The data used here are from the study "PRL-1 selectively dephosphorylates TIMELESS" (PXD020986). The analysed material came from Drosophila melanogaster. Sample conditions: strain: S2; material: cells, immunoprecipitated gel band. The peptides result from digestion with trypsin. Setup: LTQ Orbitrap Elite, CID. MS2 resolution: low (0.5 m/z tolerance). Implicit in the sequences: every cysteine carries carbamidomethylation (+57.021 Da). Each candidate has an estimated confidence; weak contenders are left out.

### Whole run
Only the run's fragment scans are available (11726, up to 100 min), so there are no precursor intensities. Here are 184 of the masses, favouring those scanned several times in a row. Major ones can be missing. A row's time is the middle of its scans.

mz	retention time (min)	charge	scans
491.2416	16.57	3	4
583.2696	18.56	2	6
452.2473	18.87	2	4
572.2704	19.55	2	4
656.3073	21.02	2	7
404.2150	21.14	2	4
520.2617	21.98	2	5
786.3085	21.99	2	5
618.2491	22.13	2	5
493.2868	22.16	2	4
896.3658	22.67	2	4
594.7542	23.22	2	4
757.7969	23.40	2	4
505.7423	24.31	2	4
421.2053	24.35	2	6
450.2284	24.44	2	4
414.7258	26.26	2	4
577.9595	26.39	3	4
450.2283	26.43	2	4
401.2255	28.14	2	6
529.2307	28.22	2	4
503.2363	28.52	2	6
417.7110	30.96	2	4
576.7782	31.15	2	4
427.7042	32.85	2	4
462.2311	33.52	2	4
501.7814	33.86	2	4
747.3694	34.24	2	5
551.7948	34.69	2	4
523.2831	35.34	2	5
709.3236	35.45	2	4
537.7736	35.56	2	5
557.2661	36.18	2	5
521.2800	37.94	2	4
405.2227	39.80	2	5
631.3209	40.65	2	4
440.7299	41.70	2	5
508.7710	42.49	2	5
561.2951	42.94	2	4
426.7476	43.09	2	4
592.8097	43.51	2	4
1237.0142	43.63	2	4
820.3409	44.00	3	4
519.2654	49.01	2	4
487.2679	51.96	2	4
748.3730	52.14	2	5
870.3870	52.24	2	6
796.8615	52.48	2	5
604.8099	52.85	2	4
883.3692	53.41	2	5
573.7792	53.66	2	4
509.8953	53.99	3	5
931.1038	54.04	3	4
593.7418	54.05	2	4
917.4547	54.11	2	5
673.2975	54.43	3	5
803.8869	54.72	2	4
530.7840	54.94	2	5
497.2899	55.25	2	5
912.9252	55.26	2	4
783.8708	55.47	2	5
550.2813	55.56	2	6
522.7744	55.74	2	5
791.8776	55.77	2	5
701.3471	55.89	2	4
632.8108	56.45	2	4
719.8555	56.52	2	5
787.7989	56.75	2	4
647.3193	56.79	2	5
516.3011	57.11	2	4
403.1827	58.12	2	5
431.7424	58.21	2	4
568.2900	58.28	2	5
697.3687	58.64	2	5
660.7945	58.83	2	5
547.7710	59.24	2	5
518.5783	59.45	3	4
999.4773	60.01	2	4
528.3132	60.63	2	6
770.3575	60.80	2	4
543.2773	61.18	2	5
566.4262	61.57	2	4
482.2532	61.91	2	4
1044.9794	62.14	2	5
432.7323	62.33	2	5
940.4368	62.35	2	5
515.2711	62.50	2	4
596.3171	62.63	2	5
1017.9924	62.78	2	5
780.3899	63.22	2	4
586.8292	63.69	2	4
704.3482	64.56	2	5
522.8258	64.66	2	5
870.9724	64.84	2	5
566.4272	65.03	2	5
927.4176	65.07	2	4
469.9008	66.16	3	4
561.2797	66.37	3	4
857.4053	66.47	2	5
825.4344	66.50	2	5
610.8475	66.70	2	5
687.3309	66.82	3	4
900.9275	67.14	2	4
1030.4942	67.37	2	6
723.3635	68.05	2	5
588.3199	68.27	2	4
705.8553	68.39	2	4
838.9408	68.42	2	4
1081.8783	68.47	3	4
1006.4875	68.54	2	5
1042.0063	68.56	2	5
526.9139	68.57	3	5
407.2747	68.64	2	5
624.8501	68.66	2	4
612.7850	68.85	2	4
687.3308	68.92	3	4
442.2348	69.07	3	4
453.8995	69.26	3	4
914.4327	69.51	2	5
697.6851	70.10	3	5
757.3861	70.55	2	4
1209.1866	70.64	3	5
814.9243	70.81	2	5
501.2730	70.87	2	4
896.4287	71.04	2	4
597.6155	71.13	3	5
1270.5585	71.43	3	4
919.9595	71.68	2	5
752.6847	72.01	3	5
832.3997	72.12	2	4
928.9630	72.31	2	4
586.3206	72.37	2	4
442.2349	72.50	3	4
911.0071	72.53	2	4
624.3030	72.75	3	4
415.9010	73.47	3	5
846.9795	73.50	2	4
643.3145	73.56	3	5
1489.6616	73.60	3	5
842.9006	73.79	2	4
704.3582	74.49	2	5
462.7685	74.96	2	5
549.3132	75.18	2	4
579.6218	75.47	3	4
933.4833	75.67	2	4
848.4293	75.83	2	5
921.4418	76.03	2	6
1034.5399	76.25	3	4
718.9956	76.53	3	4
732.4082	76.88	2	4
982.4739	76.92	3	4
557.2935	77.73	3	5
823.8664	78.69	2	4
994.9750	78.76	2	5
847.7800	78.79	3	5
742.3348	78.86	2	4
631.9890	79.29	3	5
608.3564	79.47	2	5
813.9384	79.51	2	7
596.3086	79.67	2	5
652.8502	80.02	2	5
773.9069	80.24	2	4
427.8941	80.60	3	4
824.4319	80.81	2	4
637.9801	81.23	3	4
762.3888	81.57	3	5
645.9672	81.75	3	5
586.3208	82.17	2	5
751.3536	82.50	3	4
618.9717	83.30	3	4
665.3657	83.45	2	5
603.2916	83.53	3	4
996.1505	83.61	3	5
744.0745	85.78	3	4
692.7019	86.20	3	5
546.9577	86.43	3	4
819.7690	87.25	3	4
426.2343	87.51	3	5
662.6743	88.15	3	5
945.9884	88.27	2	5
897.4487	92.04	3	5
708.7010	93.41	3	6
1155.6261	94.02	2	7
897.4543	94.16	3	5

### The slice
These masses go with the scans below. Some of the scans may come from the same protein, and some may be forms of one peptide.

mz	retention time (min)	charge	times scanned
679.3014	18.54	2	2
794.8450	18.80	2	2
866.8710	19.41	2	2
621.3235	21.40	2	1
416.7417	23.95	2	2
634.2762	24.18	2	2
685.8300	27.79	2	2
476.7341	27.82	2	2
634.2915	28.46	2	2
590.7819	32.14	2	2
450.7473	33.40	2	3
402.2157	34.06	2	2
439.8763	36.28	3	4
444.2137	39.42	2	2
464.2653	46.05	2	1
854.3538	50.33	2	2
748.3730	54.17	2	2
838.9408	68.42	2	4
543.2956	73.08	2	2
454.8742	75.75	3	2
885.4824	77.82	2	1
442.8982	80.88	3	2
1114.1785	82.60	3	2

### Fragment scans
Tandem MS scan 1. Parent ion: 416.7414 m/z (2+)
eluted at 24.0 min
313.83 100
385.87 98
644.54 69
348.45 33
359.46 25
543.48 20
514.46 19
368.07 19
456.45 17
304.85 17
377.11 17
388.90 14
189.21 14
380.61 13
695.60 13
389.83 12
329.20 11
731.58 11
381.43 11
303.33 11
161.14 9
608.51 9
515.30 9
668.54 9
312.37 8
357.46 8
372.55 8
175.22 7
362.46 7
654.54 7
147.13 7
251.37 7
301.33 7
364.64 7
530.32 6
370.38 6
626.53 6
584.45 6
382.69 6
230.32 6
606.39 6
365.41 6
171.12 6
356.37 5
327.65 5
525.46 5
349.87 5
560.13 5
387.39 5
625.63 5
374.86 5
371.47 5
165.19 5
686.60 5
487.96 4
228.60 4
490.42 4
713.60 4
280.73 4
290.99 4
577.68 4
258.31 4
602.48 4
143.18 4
Annotation: 359.46 is y3 +IVK, 456.45 is y4 +P, 543.48 is y5 +S, 644.54 is y6 +T, 731.58 is y7 +S, 189.21 is b2 +TS, 686.60 is b7, 525.46 is y5-H2O, 626.53 is y6-H2O, 313.83 is y6-H2O^2+, 713.60 is y7-H2O, 357.46 is y7-H2O^2+, 171.12 is b2-H2O, 668.54 is b7-H2O, 161.14 is a2
Ranking:
1. TSTSPIVK, 0.90

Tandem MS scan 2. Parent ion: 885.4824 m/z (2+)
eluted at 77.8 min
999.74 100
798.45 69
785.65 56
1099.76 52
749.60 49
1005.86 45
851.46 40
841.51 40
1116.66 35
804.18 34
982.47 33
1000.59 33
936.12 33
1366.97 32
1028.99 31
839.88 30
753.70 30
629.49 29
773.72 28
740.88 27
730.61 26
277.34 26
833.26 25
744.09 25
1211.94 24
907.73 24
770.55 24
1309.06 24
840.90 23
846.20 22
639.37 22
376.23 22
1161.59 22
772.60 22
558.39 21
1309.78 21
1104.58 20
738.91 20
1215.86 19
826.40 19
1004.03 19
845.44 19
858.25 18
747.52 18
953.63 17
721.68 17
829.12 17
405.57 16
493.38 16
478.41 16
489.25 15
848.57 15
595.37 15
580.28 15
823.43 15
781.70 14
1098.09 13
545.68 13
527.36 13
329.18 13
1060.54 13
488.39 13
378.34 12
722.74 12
Annotation: none
Ranking: unidentified

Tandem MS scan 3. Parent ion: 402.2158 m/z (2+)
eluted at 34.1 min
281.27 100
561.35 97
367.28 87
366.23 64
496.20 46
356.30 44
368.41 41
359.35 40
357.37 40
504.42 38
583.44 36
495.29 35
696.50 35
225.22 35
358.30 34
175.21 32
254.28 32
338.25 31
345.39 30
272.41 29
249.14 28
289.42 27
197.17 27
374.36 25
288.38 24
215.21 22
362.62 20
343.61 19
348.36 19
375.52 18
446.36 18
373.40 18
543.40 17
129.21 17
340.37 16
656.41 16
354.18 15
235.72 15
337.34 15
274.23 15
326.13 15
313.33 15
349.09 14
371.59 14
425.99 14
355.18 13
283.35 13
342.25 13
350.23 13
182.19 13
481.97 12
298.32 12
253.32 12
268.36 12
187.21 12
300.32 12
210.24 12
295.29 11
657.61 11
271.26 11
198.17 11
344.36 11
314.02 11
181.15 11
Annotation: 175.21 is y1 +R, 288.38 is y2 +L, 359.35 is y3 +A, 446.36 is y4 +S, 561.35 is y5 +D, 281.27 is y5^2+, 271.26 is y2-NH3, 543.40 is y5-H2O, 225.22 is b2-H2O, 215.21 is a2
Ranking:
1. ELDSALR, 0.99
Source protein: Karst, isoform E (kst, A8JNJ6)

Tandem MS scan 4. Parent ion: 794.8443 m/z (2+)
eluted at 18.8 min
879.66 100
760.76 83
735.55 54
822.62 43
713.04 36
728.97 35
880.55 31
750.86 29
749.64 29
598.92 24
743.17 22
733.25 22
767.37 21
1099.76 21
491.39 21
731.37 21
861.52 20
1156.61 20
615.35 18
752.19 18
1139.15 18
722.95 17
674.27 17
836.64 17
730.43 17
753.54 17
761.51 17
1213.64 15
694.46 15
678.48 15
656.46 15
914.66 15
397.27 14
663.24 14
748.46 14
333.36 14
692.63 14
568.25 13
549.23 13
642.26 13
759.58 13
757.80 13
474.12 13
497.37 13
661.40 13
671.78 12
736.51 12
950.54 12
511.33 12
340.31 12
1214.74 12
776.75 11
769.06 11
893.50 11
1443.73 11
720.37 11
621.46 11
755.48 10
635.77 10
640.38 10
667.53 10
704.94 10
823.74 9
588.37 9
Annotation: 333.36 is y3 +SVK, 621.46 is y7, 678.48 is y8 +G, 735.55 is y9 +G, 822.62 is y10 +S, 879.66 is y11 +G, 1099.76 is y13 +GY, 1156.61 is y14 +G, 1213.64 is y15 +G, 694.46 is y17^2+ +SS, 767.37 is b10, 661.40 is y8-NH3, 728.97 is y18-H2O^2+, 836.64 is b11-H2O, 893.50 is b12-H2O, 950.54 is b13-H2O, 736.51 is y9 M+1, 823.74 is y10 M+1, 880.55 is y11 M+1, 1214.74 is y15 M+1
Ranking:
1. GGSSSGGGYGSGGGGSSSVK, 0.99
Source protein: Keratin, type II cytoskeletal 2 epidermal (KRT2, P35908, Homo sapiens) (or a close relative), a common contaminant

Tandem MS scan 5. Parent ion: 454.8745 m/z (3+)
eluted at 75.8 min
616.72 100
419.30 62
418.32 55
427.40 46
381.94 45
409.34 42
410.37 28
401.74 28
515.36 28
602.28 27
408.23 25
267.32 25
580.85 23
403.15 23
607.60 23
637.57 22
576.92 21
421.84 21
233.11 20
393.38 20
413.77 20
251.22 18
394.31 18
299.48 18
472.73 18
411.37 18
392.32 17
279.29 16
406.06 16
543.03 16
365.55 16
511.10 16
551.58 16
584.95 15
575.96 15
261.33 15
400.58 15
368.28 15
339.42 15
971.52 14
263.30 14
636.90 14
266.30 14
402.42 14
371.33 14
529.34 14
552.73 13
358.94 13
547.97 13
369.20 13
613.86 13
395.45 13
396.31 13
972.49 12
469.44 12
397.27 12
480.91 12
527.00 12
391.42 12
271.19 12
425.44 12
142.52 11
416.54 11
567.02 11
Annotation: none
Ranking: no reliable match

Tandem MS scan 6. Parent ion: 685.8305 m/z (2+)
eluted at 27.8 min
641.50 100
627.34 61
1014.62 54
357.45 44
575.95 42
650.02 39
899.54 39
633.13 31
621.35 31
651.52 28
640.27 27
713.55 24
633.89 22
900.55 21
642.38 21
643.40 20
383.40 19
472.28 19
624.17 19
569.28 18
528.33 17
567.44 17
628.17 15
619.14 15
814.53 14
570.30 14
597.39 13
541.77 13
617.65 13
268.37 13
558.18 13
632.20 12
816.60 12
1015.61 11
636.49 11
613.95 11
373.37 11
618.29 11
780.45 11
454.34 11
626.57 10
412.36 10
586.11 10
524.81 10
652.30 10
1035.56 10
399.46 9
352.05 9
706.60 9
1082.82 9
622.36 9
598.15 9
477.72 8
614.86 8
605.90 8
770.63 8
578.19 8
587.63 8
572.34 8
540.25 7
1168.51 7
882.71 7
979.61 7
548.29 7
Annotation: none
Ranking: no confident match

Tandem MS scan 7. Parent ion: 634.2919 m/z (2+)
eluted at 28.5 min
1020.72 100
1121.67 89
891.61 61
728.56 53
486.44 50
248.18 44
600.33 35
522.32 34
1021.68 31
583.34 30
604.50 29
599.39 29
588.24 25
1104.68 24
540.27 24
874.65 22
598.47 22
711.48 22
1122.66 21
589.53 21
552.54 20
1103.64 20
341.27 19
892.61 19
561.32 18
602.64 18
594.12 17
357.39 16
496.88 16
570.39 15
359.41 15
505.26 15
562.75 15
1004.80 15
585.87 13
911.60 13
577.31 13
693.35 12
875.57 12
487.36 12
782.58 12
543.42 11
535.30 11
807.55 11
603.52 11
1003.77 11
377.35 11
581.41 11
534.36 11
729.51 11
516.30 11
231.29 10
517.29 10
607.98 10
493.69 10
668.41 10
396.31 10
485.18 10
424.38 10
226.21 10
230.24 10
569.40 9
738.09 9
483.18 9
Annotation: 248.18 is y2 +TK, 377.35 is y3 +E, 540.27 is y4 +Y, 599.39 is b5, 728.56 is b6 +E, 891.61 is b7 +Y, 1020.72 is b8 +E, 1121.67 is b9 +T, 231.29 is y2-NH3, 359.41 is y3-H2O, 226.21 is b2-NH3, 581.41 is b5-H2O, 711.48 is b6-NH3, 1103.64 is b9-H2O, 1104.68 is b9-NH3, 729.51 is b6 M+1, 892.61 is b7 M+1, 1021.68 is b8 M+1, 1122.66 is b9 M+1
Ranking:
1. NQIENEYETK, 0.98
Source protein: Gustatory receptor 64f (gr64f, D7FA55)

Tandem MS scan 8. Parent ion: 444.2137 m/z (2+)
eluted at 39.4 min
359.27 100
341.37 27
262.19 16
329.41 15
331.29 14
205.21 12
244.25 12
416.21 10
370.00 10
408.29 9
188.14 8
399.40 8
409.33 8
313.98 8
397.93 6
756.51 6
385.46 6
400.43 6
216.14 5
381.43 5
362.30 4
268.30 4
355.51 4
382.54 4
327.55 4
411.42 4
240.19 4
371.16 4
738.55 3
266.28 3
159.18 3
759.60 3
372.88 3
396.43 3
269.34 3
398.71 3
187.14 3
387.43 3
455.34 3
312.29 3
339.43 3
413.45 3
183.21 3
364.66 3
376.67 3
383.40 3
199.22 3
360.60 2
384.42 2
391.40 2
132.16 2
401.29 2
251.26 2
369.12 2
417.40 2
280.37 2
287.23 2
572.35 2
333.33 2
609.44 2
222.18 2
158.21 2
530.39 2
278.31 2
Annotation: none
Ranking: not identified

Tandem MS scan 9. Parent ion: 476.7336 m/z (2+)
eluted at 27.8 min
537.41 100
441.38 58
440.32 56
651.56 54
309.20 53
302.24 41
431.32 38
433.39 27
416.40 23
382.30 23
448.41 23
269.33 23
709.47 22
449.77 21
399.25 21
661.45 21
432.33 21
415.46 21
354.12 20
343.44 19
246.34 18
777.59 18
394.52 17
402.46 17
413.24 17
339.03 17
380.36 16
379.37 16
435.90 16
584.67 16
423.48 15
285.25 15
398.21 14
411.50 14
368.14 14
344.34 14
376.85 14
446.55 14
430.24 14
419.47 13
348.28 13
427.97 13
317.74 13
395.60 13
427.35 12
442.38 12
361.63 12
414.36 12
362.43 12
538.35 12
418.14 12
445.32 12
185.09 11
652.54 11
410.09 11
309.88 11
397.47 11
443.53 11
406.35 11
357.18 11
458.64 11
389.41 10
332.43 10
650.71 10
Annotation: 246.34 is y2 +AR, 343.44 is y3 +P, 440.32 is y4 +P, 537.41 is y5 +P, 651.56 is y6 +N, 302.24 is b2 +WD, 416.40 is b3 +N, 398.21 is b3-H2O, 399.25 is b3-NH3, 538.35 is y5 M+1, 652.54 is y6 M+1
Ranking:
1. WDNPPPAR, 0.95
Source protein: Serine/arginine repetitive matrix protein 1 (Srrm1, Q9VU43)

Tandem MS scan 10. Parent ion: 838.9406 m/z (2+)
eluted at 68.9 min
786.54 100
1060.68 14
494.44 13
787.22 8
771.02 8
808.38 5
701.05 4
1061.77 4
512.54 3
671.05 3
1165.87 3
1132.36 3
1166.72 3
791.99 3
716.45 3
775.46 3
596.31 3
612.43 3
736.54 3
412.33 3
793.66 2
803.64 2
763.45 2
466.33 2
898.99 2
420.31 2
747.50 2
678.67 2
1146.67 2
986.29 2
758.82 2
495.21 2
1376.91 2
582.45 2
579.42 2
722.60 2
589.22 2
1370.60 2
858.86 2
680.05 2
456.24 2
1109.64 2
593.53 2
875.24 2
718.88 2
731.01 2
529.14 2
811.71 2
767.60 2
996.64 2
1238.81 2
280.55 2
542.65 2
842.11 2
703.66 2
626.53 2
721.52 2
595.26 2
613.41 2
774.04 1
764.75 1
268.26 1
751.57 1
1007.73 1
Annotation: none
Ranking: not identified

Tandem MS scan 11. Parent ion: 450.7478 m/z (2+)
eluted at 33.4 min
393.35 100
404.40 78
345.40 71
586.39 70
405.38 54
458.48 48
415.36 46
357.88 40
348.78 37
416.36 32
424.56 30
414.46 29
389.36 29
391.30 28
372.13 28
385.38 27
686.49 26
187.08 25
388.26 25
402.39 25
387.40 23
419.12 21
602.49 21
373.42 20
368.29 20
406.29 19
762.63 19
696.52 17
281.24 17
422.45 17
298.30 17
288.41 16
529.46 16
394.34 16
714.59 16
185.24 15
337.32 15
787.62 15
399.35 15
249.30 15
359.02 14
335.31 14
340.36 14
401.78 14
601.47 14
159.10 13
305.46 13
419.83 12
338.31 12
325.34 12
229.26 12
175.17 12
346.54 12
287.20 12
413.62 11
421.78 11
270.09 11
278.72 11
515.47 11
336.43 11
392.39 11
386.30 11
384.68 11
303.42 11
Annotation: 175.17 is y1 +R, 345.40 is y3 +GL, 458.48 is y4 +I, 529.46 is y5 +A, 586.39 is y6 +G, 714.59 is y7 +Q, 357.88 is y7^2+, 422.45 is y8^2+ +E, 187.08 is b2 +GE, 372.13 is b4 +QG, 159.10 is a2, 287.20 is a3
Ranking:
1. GEQGAIGLR, 0.99
Source protein: Viking, isoform A (vkg, Q9VMV5)

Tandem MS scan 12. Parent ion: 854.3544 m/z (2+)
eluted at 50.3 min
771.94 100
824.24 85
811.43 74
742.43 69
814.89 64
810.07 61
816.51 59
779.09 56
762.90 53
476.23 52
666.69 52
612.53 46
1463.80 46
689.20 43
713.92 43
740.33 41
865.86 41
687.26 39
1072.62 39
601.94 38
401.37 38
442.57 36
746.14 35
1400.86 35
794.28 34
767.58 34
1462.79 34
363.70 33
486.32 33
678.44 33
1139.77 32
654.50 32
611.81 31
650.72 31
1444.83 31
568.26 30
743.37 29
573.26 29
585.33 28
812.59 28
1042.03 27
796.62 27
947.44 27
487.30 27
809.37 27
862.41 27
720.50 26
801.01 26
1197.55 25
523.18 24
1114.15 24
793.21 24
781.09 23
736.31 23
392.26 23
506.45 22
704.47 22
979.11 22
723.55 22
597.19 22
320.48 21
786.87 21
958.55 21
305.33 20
Annotation: none
Ranking: no confident match

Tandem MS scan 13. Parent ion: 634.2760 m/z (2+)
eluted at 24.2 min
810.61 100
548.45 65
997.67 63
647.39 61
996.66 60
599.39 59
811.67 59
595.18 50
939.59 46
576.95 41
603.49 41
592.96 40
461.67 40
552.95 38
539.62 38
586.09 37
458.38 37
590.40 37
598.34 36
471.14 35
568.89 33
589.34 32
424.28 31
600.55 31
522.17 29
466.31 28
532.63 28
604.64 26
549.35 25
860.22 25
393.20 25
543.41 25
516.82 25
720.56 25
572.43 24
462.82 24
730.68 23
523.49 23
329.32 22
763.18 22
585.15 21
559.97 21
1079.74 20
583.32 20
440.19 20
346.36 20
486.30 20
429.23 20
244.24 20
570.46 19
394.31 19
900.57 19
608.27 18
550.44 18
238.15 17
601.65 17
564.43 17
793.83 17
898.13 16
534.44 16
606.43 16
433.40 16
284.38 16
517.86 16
Annotation: 590.40 is y5, 647.39 is y6 +G, 810.61 is y7 +Y, 939.59 is y8 +E, 996.66 is y9 +G, 548.45 is y10^2+ +V, 329.32 is b4, 458.38 is b5 +E, 572.43 is y5-H2O, 244.24 is a3, 811.67 is y7 M+1
Ranking:
1. GDVGEYGEQGEK, 0.99
Source protein: Viking, isoform A (vkg, Q9VMV5)

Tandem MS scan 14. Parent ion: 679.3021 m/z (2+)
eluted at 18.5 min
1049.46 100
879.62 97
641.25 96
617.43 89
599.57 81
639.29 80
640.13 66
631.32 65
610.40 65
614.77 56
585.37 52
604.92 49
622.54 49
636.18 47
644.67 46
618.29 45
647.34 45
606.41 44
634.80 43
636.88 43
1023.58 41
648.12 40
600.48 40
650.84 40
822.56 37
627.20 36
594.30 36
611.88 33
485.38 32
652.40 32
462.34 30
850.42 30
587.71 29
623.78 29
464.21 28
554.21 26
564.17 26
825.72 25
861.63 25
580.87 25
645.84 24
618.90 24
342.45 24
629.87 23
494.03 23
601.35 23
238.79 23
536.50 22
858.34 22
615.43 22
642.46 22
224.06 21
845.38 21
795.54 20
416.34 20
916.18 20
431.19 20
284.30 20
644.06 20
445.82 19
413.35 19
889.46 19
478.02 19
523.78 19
Annotation: none
Ranking: unknown

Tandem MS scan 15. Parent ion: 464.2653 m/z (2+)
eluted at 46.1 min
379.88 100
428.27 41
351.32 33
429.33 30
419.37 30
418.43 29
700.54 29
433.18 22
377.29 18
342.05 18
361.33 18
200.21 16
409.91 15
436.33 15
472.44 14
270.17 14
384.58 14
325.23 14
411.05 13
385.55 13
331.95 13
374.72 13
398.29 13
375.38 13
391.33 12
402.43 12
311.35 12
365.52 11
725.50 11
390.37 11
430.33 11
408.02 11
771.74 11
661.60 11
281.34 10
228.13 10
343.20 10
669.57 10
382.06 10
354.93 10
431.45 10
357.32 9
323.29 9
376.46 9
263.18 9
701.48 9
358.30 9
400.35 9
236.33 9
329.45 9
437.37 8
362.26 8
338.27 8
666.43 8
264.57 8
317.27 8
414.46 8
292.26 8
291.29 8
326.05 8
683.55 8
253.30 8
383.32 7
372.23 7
Annotation: none
Ranking: none found

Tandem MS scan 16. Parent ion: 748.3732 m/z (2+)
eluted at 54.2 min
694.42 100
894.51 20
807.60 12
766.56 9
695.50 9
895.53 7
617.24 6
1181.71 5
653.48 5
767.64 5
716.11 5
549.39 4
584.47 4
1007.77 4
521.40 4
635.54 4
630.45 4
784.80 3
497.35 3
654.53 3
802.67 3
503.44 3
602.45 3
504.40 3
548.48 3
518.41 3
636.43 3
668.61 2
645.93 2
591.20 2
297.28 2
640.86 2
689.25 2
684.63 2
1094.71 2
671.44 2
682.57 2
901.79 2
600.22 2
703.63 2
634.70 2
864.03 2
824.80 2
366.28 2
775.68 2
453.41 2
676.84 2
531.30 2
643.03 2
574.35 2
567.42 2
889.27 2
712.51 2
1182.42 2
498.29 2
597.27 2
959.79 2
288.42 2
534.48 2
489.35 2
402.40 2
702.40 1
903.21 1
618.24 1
Annotation: 694.42 is y5, 807.60 is y6 +L, 1007.77 is y8 +VT, 802.67 is b7, 1094.71 is b9 +YE, 671.44 is b6-H2O, 695.50 is y5 M+1
Ranking:
1. DPEFVTLYEVQR, 0.40
Source protein: Coatomer subunit alpha (alphaCOP, O77285), if the peptide is right

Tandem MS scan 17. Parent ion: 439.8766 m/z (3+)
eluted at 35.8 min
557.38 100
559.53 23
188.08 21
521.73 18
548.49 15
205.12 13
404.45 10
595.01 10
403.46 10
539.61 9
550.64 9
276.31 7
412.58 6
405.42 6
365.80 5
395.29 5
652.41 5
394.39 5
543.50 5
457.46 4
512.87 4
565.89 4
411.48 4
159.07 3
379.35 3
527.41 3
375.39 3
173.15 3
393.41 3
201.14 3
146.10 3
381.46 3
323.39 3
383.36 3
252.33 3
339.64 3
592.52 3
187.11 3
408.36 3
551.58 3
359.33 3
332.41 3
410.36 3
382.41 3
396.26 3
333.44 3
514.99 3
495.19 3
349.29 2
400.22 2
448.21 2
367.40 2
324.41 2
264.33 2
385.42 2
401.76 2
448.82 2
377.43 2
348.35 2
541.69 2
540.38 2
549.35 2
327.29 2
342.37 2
Annotation: 404.45 is y3 +QEK, 394.39 is b3 +N[+0.9840]FM, 557.38 is b4 +Y, 521.73 is b8^2+
Ranking:
1. N[+0.9840]FMYPIFQEK, 0.90
Source protein: Rough deal protein (rod, O96695)

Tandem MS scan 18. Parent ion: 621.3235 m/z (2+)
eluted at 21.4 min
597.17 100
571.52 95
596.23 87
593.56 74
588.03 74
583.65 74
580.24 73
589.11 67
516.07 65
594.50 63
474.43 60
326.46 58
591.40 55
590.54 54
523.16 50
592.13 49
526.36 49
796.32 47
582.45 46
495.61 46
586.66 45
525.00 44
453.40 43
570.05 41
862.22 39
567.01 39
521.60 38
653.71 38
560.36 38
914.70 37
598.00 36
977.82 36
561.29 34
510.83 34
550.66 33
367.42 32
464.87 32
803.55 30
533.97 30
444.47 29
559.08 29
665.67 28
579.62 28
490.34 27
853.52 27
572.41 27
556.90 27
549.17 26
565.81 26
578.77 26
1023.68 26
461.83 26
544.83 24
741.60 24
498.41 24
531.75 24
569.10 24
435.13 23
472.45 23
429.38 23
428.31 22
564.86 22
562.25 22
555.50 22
Annotation: none
Ranking: no peptide assigned

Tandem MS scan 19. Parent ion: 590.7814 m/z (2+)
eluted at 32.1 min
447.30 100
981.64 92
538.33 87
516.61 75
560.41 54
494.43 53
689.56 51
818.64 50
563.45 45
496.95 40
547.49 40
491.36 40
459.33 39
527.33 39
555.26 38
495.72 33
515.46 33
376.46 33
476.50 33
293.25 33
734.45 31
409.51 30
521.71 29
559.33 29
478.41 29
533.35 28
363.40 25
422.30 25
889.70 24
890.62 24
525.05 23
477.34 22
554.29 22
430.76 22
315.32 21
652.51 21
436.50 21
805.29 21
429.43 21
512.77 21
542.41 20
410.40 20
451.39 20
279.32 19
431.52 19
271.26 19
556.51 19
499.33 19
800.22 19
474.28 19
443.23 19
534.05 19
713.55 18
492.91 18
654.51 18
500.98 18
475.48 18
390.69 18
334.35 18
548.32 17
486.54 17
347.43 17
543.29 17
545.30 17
Annotation: 376.46 is y3 +NRS, 447.30 is y4 +A, 560.41 is y5 +I, 689.56 is y6 +E, 818.64 is y7 +E, 981.64 is y8 +Y, 491.36 is y8^2+, 363.40 is b3 +AQY, 734.45 is b6 +EEI, 429.43 is y4-H2O, 474.28 is b4-H2O
Ranking:
1. AQYEEIANRS, 0.99
Source protein: Keratin, type II cytoskeletal 5 (KRT5, P13647, Homo sapiens) (or a close relative), a common contaminant

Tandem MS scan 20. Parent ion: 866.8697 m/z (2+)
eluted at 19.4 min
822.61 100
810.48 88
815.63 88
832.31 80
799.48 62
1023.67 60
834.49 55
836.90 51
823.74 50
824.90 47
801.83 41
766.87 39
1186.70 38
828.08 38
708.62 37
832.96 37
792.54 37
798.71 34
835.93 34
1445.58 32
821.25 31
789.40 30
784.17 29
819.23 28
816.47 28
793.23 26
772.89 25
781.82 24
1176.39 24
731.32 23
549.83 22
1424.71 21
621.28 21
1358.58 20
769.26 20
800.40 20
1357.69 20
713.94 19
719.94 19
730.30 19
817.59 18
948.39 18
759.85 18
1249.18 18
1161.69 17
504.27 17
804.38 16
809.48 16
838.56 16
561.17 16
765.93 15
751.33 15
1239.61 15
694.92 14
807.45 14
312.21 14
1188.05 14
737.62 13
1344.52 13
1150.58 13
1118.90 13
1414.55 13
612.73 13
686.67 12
Against scan 4, the neutral mass is about 144.05 Da heavier. Moved by the same mass: scan 4's y8 to 822.61 (y10 here), y11 to 1023.67 (y13 here), y15 to 1357.69 (y17 here).
Annotation: 708.62 is y8, 822.61 is y10 +GG, 1023.67 is y13 +GSG, 1186.70 is y14 +Y, 1357.69 is y17 +GGG, 838.56 is y21^2+, 1424.71 is b19-H2O, 823.74 is y10 M+1, 1358.58 is y17 M+1
Ranking:
1. GGSSSGGGYGSGGGGSSSVKGS, 0.90
Source protein: Keratin, type II cytoskeletal 2 epidermal (KRT2, P35908, Homo sapiens) (or a close relative), a common contaminant

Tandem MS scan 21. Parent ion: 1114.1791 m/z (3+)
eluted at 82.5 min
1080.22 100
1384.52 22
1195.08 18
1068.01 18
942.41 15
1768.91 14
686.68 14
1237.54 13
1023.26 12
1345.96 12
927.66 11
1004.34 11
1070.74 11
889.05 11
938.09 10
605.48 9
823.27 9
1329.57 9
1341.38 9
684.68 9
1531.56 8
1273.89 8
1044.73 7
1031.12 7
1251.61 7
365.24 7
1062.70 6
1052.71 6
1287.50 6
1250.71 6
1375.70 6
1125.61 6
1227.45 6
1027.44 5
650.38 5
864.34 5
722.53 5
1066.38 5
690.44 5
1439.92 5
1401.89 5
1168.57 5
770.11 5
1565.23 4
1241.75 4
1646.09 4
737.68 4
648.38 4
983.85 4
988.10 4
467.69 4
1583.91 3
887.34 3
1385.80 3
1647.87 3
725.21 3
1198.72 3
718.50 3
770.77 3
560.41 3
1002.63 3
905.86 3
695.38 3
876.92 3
Annotation: none
Ranking: no peptide assigned

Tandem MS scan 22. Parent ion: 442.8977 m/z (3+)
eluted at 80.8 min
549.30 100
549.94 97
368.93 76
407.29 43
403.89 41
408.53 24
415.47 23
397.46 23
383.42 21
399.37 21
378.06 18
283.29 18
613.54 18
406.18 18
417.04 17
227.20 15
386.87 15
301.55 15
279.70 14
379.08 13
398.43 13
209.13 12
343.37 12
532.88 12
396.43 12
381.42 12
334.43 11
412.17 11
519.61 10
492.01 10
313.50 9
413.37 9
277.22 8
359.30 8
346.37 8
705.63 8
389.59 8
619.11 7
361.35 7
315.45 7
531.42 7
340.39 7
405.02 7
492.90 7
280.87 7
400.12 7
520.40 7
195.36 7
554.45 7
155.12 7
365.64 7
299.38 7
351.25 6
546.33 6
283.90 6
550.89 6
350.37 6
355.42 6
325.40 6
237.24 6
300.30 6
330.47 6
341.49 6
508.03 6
Annotation: none
Ranking: no reliable match

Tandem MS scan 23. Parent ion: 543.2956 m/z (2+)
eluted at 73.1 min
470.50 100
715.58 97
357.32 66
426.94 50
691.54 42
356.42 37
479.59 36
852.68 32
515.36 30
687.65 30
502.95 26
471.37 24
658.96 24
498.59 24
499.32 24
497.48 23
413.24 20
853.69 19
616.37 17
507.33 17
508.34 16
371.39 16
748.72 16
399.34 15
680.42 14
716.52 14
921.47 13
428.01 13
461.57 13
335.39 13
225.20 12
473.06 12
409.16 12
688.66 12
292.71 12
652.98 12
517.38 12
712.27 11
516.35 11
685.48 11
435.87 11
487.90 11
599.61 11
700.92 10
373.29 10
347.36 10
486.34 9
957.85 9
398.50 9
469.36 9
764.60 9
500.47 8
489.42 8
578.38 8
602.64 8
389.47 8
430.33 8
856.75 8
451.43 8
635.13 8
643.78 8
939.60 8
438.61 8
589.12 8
Annotation: none
Ranking: no peptide assigned

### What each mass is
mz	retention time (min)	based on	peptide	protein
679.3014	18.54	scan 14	unknown	-
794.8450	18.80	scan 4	GGSSSGGGYGSGGGGSSSVK	KRT2 of Homo sapiens (or a close relative), a contaminant
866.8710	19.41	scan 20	GGSSSGGGYGSGGGGSSSVKGS	KRT2 of Homo sapiens (or a close relative), a contaminant
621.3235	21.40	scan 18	unknown	-
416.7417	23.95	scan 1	TSTSPIVK	-
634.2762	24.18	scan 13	GDVGEYGEQGEK	vkg
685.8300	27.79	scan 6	unknown	-
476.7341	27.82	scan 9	WDNPPPAR	Srrm1
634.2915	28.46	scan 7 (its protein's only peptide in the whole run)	NQIENEYETK	gr64f (rests on one peptide)
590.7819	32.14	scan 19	AQYEEIANRS	KRT5 of Homo sapiens (or a close relative), a contaminant
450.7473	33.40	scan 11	GEQGAIGLR	vkg
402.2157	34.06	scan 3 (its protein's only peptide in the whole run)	ELDSALR	kst (rests on one peptide)
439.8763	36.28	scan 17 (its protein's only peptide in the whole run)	N[+0.9840]FMYPIFQEK	rod (rests on one peptide)
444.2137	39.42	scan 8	unknown	-
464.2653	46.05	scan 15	unknown	-
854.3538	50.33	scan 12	unknown	-
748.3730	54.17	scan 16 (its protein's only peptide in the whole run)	DPEFVTLYEVQR (only a guess)	alphaCOP, if the peptide is right (rests on one peptide)
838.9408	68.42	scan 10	unknown	-
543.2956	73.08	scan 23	unknown	-
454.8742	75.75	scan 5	unknown	-
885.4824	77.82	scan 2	unknown	-
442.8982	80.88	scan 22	unknown	-
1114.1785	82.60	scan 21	unknown	-

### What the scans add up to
- Scans 4 and 20: 2 peptides of Keratin, type II cytoskeletal 2 epidermal (KRT2, P35908, Homo sapiens), a common contaminant. These scans cover residues 604-625 of its 639 residues.
- Scans 11 and 13: 2 peptides of Viking, isoform A (vkg, Q9VMV5). These scans cover residues 78-89 and 740-748 of its 1940 residues.